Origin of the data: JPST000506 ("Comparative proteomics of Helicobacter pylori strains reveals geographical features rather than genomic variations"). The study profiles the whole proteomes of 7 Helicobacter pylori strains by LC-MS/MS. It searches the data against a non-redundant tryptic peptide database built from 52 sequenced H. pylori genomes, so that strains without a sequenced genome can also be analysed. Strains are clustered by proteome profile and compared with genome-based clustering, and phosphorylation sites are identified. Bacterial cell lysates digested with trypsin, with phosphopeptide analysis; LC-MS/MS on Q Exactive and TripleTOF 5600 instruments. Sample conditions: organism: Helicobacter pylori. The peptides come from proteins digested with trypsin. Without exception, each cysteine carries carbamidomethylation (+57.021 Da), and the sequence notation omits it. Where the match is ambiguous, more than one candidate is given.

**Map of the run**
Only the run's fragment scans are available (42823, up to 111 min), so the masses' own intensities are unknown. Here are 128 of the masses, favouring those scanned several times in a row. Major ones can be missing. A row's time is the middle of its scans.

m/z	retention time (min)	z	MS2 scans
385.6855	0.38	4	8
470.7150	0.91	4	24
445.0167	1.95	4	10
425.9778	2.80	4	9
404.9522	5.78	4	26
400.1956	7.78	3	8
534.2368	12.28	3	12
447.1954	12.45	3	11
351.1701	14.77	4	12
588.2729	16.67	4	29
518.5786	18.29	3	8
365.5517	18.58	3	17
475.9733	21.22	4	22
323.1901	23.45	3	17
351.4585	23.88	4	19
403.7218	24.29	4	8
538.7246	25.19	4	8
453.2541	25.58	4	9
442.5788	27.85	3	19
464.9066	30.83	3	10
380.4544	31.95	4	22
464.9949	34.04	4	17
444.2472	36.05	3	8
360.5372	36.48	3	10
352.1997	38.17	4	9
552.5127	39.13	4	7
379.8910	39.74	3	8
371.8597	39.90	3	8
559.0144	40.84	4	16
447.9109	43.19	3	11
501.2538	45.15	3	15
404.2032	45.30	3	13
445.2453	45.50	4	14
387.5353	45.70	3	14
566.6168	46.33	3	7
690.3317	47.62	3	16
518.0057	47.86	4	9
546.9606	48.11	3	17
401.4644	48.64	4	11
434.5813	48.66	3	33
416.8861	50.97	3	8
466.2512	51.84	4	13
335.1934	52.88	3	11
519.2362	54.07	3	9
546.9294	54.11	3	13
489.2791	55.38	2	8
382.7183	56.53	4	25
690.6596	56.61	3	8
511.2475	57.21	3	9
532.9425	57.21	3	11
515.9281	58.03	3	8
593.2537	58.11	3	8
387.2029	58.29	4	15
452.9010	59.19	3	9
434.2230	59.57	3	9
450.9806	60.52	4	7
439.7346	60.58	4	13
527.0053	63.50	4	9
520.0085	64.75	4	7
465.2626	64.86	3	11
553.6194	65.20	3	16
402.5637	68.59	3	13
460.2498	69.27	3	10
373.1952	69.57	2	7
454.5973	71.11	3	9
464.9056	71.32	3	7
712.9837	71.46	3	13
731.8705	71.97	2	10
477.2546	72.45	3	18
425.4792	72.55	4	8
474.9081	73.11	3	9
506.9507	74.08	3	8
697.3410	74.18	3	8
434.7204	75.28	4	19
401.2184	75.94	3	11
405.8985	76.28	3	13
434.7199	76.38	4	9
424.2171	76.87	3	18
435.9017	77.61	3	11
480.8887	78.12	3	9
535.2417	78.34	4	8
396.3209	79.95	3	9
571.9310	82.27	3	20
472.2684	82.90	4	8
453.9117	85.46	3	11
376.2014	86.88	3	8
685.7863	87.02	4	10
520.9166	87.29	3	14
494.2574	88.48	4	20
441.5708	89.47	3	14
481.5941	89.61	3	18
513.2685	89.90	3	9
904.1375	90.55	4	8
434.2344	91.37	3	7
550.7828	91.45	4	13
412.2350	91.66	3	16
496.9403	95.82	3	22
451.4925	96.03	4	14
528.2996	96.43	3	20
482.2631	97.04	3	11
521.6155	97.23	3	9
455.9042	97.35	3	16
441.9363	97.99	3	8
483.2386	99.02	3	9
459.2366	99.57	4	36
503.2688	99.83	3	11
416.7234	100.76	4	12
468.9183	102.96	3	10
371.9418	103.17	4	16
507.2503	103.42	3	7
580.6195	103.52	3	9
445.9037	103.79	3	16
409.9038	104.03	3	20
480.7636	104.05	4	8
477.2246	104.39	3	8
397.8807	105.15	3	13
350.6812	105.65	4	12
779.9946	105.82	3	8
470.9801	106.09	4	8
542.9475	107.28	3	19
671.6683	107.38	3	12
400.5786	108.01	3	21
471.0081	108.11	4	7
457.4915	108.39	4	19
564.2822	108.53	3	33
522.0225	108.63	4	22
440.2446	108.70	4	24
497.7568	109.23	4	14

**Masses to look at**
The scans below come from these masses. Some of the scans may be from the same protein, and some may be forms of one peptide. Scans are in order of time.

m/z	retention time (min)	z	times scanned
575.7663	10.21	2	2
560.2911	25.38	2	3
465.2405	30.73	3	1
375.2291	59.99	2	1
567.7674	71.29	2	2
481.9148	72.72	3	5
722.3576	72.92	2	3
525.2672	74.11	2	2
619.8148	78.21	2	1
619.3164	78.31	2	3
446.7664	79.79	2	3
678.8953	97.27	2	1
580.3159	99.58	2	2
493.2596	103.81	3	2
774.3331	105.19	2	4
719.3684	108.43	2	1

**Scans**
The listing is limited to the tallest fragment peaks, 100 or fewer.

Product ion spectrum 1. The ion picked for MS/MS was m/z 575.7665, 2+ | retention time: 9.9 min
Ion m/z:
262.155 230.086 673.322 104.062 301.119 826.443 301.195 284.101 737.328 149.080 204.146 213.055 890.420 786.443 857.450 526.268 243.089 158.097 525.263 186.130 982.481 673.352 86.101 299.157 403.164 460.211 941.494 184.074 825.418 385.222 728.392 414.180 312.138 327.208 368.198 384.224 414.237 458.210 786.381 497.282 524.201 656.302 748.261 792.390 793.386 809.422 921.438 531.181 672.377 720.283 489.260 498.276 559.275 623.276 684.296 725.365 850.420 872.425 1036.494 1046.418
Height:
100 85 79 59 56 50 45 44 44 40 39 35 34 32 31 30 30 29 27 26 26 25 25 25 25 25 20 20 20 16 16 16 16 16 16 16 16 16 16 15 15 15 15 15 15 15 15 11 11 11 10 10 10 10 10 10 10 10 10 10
Identified fragments: 262.16 = y2 | 623.28 = y5 | 737.33 = y6 | 850.42 = y7 | 921.44 = y8 | 1036.49 = y9 | 301.12 = b3 | 857.45 = y8-CH4SO | 213.06 = b2-NH3
Likeliest peptide: NDAINVM[Oxidation]DSR
Assignment confidence: 99%
Not ruled out: none
Protein: Band 7 domain-containing protein (BIZ48_00650, A0A024C3S1)

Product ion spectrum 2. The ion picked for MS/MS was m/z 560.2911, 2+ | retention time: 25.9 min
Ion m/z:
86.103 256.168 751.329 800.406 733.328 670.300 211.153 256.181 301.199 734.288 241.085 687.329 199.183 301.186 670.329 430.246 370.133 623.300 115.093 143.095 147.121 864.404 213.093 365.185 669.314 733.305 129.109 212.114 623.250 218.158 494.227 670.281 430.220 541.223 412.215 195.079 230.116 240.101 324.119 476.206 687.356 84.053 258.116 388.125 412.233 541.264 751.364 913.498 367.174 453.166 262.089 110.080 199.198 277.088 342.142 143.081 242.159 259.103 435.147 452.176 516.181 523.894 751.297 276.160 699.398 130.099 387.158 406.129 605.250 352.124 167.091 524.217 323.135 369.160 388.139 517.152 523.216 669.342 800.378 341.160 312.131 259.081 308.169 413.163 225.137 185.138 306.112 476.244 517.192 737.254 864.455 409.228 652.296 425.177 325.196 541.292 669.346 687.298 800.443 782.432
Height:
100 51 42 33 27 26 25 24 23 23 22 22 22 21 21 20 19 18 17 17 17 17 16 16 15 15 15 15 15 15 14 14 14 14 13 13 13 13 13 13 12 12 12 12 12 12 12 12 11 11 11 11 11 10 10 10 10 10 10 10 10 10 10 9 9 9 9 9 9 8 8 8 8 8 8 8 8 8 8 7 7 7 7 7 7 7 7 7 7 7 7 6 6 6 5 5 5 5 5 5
Identified fragments: 365.19 = y3 | 494.23 = y4 | 751.33 = y6 | 864.40 = y7 | 143.08 = b2 | 256.17 = b3 | 301.19 = y3-CH4SO | 687.33 = y6-CH4SO | 913.50 = y8-CH4SO
Likeliest peptide: AALIQEEM[Oxidation]AK
Assignment confidence: 90%
Not ruled out: none
Protein: DsbA family protein (EC518_00640, A0A0L0PMH8)

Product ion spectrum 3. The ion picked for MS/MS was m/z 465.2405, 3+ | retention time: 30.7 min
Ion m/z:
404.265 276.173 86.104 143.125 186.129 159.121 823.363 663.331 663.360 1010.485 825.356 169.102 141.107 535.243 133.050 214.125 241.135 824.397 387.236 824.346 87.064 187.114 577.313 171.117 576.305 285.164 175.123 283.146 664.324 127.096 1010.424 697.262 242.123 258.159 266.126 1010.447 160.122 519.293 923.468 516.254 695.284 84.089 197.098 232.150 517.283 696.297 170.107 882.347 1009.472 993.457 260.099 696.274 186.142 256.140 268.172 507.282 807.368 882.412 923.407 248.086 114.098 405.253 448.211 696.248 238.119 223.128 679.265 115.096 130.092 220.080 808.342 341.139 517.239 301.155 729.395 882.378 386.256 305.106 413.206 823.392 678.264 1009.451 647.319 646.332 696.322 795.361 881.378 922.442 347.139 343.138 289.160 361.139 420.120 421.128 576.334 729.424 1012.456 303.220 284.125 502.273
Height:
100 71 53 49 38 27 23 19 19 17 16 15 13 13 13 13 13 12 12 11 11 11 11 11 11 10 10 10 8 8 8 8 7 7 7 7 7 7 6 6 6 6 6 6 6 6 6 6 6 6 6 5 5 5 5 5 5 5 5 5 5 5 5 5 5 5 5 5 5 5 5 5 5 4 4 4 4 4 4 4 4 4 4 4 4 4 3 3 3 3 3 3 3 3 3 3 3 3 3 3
Identified fragments: 303.22 = y2 | 404.27 = y3 | 519.29 = y4 | 576.31 = y5 | 663.33 = y6 | 823.36 = y7 | 922.44 = y8 | 1009.47 = y9 | 386.26 = y3-H2O | 387.24 = y3-NH3
Likeliest peptide: GLDVSVCSGDTRK
Assignment confidence: 85%
Not ruled out: GLNVSVCSGDTRK with an M+1 precursor, 10%
Another sequence also explains some of the peaks.
Protein: DUF1104 domain-containing protein (HG562_03345, A0A377RZQ2) (or a close relative)

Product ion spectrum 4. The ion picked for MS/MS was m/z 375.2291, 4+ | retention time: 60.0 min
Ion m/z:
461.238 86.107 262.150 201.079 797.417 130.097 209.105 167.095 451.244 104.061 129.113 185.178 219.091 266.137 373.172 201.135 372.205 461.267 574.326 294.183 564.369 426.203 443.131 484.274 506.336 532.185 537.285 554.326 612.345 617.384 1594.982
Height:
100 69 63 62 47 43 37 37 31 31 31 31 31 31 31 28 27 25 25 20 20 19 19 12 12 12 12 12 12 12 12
Identified fragments: none made
Likeliest peptide: no confident match

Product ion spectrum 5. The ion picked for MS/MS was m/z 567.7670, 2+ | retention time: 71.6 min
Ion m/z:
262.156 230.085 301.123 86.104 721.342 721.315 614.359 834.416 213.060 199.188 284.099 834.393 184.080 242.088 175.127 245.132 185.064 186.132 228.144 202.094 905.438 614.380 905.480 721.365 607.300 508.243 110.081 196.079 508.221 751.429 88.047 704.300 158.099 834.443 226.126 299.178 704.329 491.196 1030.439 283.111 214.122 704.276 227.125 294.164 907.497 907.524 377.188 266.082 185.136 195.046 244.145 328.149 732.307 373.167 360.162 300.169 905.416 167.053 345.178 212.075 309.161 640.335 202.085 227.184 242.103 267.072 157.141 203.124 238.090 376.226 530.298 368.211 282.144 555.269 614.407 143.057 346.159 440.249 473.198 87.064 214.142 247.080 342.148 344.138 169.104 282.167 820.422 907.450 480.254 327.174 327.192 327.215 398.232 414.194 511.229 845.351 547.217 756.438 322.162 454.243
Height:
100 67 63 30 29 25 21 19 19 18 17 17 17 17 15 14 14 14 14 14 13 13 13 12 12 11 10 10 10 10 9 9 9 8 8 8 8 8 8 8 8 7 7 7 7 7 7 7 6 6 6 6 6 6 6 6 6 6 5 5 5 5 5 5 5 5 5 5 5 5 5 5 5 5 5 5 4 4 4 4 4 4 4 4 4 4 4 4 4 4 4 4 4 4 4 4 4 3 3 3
Relative to scan 1, this peptide measures about 16.00 Da lighter. The peaks in common include that scan's y2. Shifted by that mass: that scan's y6 to 721.34, y7 to 834.42, y8 to 905.44.
Identified fragments: 262.16 = y2 | 508.22 = y4 | 721.34 = y6 | 834.42 = y7 | 905.44 = y8 | 414.19 = b4 | 244.15 = y2-H2O | 491.20 = y4-NH3 | 704.30 = y6-NH3 | 202.09 = a2
Likeliest peptide: NDAINVMDSR
Assignment confidence: 99%
Not ruled out: none
Protein: Band 7 domain-containing protein (BIZ48_00650, A0A024C3S1)

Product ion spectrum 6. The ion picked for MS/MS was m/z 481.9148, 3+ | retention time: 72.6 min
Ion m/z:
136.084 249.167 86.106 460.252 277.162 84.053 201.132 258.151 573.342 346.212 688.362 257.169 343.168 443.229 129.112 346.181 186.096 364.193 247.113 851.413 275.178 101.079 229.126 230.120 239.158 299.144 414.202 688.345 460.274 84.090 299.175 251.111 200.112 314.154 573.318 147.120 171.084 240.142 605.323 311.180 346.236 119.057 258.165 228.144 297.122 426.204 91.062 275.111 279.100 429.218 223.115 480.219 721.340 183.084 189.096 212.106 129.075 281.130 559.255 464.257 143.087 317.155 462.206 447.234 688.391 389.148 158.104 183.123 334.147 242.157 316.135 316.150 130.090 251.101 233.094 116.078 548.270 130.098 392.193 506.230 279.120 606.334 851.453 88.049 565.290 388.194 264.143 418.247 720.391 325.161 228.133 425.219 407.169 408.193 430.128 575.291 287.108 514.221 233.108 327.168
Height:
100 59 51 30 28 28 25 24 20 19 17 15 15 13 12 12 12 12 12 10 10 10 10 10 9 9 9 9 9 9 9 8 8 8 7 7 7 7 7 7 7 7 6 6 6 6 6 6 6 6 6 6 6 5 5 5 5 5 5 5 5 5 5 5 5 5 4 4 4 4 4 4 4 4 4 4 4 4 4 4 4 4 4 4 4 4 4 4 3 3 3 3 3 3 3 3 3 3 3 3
Identified fragments: 275.18 = y2 | 346.21 = y3 | 460.25 = y4 | 573.34 = y5 | 688.36 = y6 | 851.41 = y7 | 277.16 = b2 | 364.19 = b3 | 258.15 = y2-NH3 | 443.23 = y4-NH3 | 346.18 = b3-H2O | 447.23 = b4-H2O | 575.29 = b5-H2O
Likeliest peptide: IYSTQYDINAQK
Assignment confidence: 90%
Not ruled out: none
Protein: DsbA family protein (EC518_00640, A0A0L0PMH8)

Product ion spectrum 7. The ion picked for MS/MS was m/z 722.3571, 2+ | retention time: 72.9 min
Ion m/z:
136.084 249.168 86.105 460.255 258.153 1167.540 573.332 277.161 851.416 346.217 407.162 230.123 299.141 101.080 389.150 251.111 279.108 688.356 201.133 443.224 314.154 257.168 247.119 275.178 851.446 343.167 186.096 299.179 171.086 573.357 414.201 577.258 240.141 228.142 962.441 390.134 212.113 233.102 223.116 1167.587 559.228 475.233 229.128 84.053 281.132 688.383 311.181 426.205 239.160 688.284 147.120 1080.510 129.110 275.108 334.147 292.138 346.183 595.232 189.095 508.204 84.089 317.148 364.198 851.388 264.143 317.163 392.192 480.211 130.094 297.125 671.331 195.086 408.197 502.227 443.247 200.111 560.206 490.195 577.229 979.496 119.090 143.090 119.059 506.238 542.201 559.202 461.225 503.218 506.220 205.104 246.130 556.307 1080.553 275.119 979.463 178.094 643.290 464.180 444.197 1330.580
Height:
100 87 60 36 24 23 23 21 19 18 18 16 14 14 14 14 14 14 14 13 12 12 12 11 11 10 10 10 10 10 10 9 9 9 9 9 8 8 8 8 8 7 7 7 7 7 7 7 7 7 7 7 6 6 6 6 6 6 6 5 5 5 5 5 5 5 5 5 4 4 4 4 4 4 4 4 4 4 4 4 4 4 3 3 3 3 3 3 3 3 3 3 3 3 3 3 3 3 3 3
Same neutral mass as scan 6, in a different charge state and at about the same time. Recurring here: scan 6's y4, y5, y6 and y7.
Identified fragments: 460.26 = y4 | 573.33 = y5 | 688.36 = y6 | 851.42 = y7 | 979.50 = y8 | 1080.55 = y9 | 443.22 = y4-NH3 | 556.31 = y5-NH3 | 671.33 = y6-NH3 | 962.44 = y8-NH3 | 346.18 = b3-H2O | 1080.51 = b9-H2O
Likeliest peptide: IYSTQYDINAQK
Assignment confidence: 90%
Not ruled out: none
Protein: DsbA family protein (EC518_00640, A0A0L0PMH8)

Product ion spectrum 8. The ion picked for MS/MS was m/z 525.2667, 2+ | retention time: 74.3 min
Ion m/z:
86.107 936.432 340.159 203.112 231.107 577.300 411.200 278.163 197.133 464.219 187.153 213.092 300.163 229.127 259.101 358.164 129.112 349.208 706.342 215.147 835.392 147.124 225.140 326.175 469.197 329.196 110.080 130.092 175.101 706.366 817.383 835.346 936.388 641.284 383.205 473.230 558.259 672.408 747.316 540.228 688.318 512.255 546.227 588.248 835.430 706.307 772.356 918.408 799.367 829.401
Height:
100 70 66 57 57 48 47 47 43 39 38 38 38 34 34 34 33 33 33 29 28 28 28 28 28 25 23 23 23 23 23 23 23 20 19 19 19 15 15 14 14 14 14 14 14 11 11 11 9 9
Identified fragments: 464.22 = y4 | 577.30 = y5 | 706.34 = y6 | 835.39 = y7 | 936.43 = y8 | 473.23 = b4 | 817.38 = y7-H2O | 918.41 = y8-H2O | 326.18 = b3-H2O
Likeliest peptide: ITEELDAMK
Assignment confidence: 99%
Not ruled out: none
Protein: ABC transporter permease (HK440_00315, A0AAE7AQY8)

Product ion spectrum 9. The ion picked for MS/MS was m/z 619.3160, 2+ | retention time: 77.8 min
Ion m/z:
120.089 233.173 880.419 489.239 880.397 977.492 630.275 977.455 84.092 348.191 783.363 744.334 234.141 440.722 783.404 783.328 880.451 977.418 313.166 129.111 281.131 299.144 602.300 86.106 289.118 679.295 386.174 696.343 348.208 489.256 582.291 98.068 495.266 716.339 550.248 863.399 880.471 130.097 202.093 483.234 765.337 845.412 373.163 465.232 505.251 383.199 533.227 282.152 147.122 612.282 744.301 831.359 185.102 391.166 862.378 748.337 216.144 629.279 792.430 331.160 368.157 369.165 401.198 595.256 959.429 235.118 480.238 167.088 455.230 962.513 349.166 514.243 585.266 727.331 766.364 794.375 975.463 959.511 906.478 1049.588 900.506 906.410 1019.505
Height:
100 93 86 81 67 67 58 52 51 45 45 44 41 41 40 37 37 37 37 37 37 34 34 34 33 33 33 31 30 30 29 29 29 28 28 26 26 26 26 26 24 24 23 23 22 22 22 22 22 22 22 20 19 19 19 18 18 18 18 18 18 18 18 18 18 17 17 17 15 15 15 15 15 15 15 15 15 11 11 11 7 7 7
Identified fragments: 234.14 = y2 | 348.19 = y3 | 495.27 = y4 | 582.29 = y5 | 696.34 = y6 | 783.36 = y7 | 880.42 = y8 | 977.46 = y9 | 489.24 = y9^2+ | 331.16 = y3-NH3 | 679.30 = y6-NH3 | 863.40 = y8-NH3 | 480.24 = y9-H2O^2+ | 289.12 = SNS internal
Likeliest peptide: FIPPSNSFNSK
Assignment confidence: 99%
Not ruled out: none
Protein: Band 7 domain-containing protein (BIZ48_00650, A0A024C3S1)

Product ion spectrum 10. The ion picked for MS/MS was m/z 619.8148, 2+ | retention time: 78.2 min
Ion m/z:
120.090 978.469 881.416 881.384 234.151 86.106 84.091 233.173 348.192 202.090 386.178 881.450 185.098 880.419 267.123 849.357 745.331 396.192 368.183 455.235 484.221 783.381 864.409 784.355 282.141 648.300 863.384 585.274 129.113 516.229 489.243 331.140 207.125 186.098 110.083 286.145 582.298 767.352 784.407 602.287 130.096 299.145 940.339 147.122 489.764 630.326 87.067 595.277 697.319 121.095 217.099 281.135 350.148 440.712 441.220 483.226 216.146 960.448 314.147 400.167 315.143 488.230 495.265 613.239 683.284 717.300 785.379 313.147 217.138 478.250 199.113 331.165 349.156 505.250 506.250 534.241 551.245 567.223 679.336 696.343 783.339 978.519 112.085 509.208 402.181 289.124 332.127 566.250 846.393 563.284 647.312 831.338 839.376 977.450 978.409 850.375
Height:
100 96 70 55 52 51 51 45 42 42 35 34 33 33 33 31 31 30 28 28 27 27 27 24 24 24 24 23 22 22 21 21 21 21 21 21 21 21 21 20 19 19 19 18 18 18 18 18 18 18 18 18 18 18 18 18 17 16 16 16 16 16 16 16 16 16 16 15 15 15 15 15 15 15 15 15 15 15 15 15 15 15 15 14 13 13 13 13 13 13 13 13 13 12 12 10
Against scan 9, the neutral mass is about 1.00 Da heavier. Shared peaks include scan 9's y3, y4 and y5. Moved by the same mass: that scan's y7 to 784.36, y8 to 881.42, y9 to 978.47.
Identified fragments: 234.15 = y2 | 348.19 = y3 | 495.27 = y4 | 582.30 = y5 | 697.32 = y6 | 784.36 = y7 | 881.42 = y8 | 978.47 = y9 | 331.17 = y3-NH3 | 960.45 = y9-H2O
Likeliest peptide: FIPPSN[Deamidated]SFNSK
Assignment confidence: 70%
Not ruled out: FIPPSNSFNSK with an M+1 precursor, 20%
A deamidated peptide is hard to tell from a heavier isotope of the unmodified one.
Protein: Band 7 domain-containing protein (BIZ48_00650, A0A024C3S1)

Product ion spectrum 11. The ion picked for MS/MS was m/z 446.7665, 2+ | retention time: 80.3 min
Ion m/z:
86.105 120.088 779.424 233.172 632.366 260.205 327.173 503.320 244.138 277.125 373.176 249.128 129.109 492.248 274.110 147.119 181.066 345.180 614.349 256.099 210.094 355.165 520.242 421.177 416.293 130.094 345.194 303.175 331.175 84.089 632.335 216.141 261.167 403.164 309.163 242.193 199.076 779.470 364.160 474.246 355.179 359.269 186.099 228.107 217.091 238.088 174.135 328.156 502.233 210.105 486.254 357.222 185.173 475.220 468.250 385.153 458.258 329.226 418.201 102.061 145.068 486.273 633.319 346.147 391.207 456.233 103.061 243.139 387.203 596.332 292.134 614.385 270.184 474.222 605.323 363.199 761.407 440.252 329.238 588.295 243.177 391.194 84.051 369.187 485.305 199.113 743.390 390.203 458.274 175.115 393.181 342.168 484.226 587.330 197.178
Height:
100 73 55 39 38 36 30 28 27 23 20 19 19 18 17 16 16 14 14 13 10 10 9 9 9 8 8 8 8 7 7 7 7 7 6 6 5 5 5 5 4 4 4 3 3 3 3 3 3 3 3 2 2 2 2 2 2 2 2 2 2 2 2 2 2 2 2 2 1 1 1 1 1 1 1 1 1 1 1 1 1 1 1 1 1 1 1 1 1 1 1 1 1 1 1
Identified fragments: 359.27 = y3 | 416.29 = y4 | 503.32 = y5 | 632.37 = y6 | 779.42 = y7 | 390.20 = b3 | 633.32 = b6 | 485.31 = y5-H2O | 614.35 = y6-H2O | 761.41 = y7-H2O
Likeliest peptide: IFESGVIK
Assignment confidence: 99%
Not ruled out: none
Protein: DsbA family protein (EC518_00640, A0A0L0PMH8)

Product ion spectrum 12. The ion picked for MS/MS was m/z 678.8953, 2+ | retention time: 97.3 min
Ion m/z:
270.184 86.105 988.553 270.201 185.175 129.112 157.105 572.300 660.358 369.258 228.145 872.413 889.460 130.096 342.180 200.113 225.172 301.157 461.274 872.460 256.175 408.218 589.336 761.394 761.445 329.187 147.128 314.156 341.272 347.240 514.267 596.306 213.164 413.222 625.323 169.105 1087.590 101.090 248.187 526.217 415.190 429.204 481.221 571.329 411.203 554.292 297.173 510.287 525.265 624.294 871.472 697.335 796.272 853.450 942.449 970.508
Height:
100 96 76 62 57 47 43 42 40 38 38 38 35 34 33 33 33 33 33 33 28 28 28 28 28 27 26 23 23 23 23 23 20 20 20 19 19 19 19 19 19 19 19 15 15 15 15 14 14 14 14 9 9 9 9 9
Identified fragments: 461.27 = y4 | 589.34 = y5 | 660.36 = y6 | 889.46 = y8 | 988.55 = y9 | 1087.59 = y10 | 270.18 = b3 | 571.33 = y5-H2O | 572.30 = y5-NH3 | 871.47 = y8-H2O | 872.46 = y8-NH3 | 342.18 = QNV internal
Likeliest peptide: GVLVVQTAQNVTK
Assignment confidence: 99%
Not ruled out: none
Protein: Large ribosomal subunit protein uL23 (rplW, P66119)

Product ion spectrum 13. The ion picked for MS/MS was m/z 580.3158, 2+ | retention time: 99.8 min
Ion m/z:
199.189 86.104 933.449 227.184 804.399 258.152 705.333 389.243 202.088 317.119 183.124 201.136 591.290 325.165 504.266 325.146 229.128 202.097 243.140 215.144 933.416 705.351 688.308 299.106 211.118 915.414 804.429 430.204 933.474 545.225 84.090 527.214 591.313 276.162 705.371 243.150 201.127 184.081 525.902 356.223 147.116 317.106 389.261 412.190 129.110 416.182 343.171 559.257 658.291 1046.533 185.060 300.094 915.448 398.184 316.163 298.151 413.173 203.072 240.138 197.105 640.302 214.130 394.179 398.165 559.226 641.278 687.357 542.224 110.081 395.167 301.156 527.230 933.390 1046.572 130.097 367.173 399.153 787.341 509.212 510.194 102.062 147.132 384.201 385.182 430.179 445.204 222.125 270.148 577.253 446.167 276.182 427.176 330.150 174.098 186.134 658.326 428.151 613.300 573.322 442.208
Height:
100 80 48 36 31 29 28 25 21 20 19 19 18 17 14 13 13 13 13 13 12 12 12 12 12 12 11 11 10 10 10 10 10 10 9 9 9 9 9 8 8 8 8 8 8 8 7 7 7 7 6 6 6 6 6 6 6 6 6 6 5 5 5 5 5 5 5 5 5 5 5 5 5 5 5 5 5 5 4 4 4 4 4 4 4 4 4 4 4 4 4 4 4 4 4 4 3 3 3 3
Identified fragments: 389.24 = y3 | 504.27 = y4 | 591.29 = y5 | 705.33 = y6 | 804.40 = y7 | 933.45 = y8 | 1046.53 = y9 | 356.22 = b3 | 688.31 = y6-NH3 | 915.45 = y8-H2O
Likeliest peptide: LLEVNSDLEK
Assignment confidence: 99%
Not ruled out: none
Protein: a variant or close relative of 2,3,4,5-tetrahydropyridine-2,6-dicarboxylate N-succinyltransferase (dapD, O25343)

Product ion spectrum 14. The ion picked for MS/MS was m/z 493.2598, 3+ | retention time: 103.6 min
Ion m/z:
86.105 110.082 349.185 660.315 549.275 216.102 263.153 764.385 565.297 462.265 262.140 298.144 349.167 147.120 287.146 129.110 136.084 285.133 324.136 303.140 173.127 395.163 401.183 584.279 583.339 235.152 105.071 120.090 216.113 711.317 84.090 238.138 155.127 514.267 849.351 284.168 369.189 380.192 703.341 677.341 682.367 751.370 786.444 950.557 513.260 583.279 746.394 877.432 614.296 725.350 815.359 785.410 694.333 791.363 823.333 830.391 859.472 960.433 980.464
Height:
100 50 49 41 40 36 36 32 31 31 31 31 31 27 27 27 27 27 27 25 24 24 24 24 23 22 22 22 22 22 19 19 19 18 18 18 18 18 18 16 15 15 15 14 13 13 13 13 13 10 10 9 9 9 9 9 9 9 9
Identified fragments: 262.14 = y2 | 349.17 = y3 | 462.27 = y4 | 677.34 = y6 | 764.39 = y7 | 216.10 = b2 | 401.18 = b4 | 514.27 = b5 | 660.32 = y6-NH3 | 859.47 = y8-H2O | 583.28 = b6-H2O | 584.28 = b6-NH3
Likeliest peptide: SQANLSISQSLSDK
Assignment confidence: 99%
Not ruled out: none
Protein: Band 7 domain-containing protein (BIZ48_00650, A0A024C3S1)

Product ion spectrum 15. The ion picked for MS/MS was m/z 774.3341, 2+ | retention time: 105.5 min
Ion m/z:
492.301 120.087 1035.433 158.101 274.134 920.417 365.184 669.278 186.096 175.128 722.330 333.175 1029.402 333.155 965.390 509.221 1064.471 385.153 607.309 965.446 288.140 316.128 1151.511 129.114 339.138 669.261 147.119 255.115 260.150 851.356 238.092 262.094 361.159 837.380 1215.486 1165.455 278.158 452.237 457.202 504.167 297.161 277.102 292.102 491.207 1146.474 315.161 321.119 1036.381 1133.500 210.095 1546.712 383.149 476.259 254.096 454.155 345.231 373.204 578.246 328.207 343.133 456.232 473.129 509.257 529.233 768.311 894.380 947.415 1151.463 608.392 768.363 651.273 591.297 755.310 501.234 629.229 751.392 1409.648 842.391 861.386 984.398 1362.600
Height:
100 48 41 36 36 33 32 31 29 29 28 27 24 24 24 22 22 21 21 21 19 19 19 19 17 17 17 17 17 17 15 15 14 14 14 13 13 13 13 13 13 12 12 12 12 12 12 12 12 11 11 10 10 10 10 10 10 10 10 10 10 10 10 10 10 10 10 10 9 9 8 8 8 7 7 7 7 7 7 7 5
Identified fragments: 278.16 = y2 | 365.18 = y3 | 669.26 = y6 | 1029.40 = y9 | 1362.60 = y12 | 333.16 = b3 | 1151.51 = y11-CH4SO | 316.13 = b3-NH3 | 861.39 = b8-H2O | 1165.46 = b11-H2O
Likeliest peptide: NAFSVNM[Oxidation]VCGSSMK
Assignment confidence: 90%
Not ruled out: none
Protein: Acetyl-CoA C-acetyltransferase (F7218_07425, A0A7K1P1U1)

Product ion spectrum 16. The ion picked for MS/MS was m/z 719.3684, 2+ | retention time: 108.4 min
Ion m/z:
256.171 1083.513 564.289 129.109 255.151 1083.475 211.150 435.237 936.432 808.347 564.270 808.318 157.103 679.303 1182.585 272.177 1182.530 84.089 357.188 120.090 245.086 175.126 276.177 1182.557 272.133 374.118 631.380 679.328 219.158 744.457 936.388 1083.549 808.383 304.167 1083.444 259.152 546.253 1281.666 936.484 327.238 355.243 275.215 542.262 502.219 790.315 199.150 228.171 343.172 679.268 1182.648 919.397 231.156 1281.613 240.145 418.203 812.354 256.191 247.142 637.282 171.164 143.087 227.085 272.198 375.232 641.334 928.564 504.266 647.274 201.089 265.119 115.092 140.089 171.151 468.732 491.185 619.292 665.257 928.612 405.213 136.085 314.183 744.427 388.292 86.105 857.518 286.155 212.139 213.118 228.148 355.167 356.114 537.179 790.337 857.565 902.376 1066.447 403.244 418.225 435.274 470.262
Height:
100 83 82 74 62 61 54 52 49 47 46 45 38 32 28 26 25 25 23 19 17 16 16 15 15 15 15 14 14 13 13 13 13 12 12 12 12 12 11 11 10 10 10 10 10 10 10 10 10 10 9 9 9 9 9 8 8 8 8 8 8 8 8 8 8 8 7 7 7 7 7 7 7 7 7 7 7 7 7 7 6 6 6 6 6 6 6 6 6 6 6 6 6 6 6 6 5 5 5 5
Identified fragments: 272.18 = y2 | 435.24 = y3 | 564.27 = y4 | 679.30 = y5 | 808.35 = y6 | 936.43 = y7 | 468.73 = y7^2+ | 1083.51 = y8 | 542.26 = y8^2+ | 1182.59 = y9 | 1281.67 = y10 | 641.33 = y10^2+ | 256.17 = b3 | 255.15 = y2-NH3 | 418.20 = y3-NH3 | 790.34 = y6-H2O | 228.17 = a3 | 374.12 = EDE internal | 405.21 = FKE internal | 502.22 = KEDE internal
Likeliest peptide: GVVVFKEDEYPR
Assignment confidence: 99%
Not ruled out: none
Protein: Acetyl-CoA C-acetyltransferase (F7218_07425, A0A7K1P1U1)

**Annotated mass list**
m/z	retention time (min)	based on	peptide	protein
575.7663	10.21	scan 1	NDAINVM[Oxidation]DSR	Band 7 domain-containing protein (A0A024C3S1)
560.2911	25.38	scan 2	AALIQEEM[Oxidation]AK	DsbA family protein (A0A0L0PMH8)
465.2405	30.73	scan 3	GLDVSVCSGDTRK	DUF1104 domain-containing protein (A0A377RZQ2) (or a close relative)
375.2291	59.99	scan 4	not assigned	-
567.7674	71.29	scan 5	NDAINVMDSR	Band 7 domain-containing protein (A0A024C3S1)
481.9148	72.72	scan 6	IYSTQYDINAQK	DsbA family protein (A0A0L0PMH8)
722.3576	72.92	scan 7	IYSTQYDINAQK	DsbA family protein (A0A0L0PMH8)
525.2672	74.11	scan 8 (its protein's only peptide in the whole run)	ITEELDAMK	ABC transporter permease (A0AAE7AQY8) (rests on one peptide)
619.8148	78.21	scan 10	FIPPSN[Deamidated]SFNSK (uncertain)	Band 7 domain-containing protein (A0A024C3S1)
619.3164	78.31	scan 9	FIPPSNSFNSK	Band 7 domain-containing protein (A0A024C3S1)
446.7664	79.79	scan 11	IFESGVIK	DsbA family protein (A0A0L0PMH8)
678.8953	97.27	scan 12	GVLVVQTAQNVTK	rplW
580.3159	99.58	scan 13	LLEVNSDLEK	a variant or close relative of dapD
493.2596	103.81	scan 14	SQANLSISQSLSDK	Band 7 domain-containing protein (A0A024C3S1)
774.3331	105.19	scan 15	NAFSVNM[Oxidation]VCGSSMK	Acetyl-CoA C-acetyltransferase (A0A7K1P1U1)
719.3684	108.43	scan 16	GVVVFKEDEYPR	Acetyl-CoA C-acetyltransferase (A0A7K1P1U1)

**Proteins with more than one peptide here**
- Scans 1, 5, 9, 10 and 14: 3 peptides of Band 7 domain-containing protein (BIZ48_00650, A0A024C3S1). These scans cover residues 30-40, 127-136 and 295-308 of its 362 residues.
- Scans 2, 6, 7 and 11: 3 peptides of DsbA family protein (EC518_00640, A0A0L0PMH8). These scans cover residues 194-203, 221-232 and 248-255 of its 265 residues.
- Scans 15 and 16: 2 peptides of Acetyl-CoA C-acetyltransferase (F7218_07425, A0A7K1P1U1). These scans cover residues 80-93 and 209-220 of its 391 residues.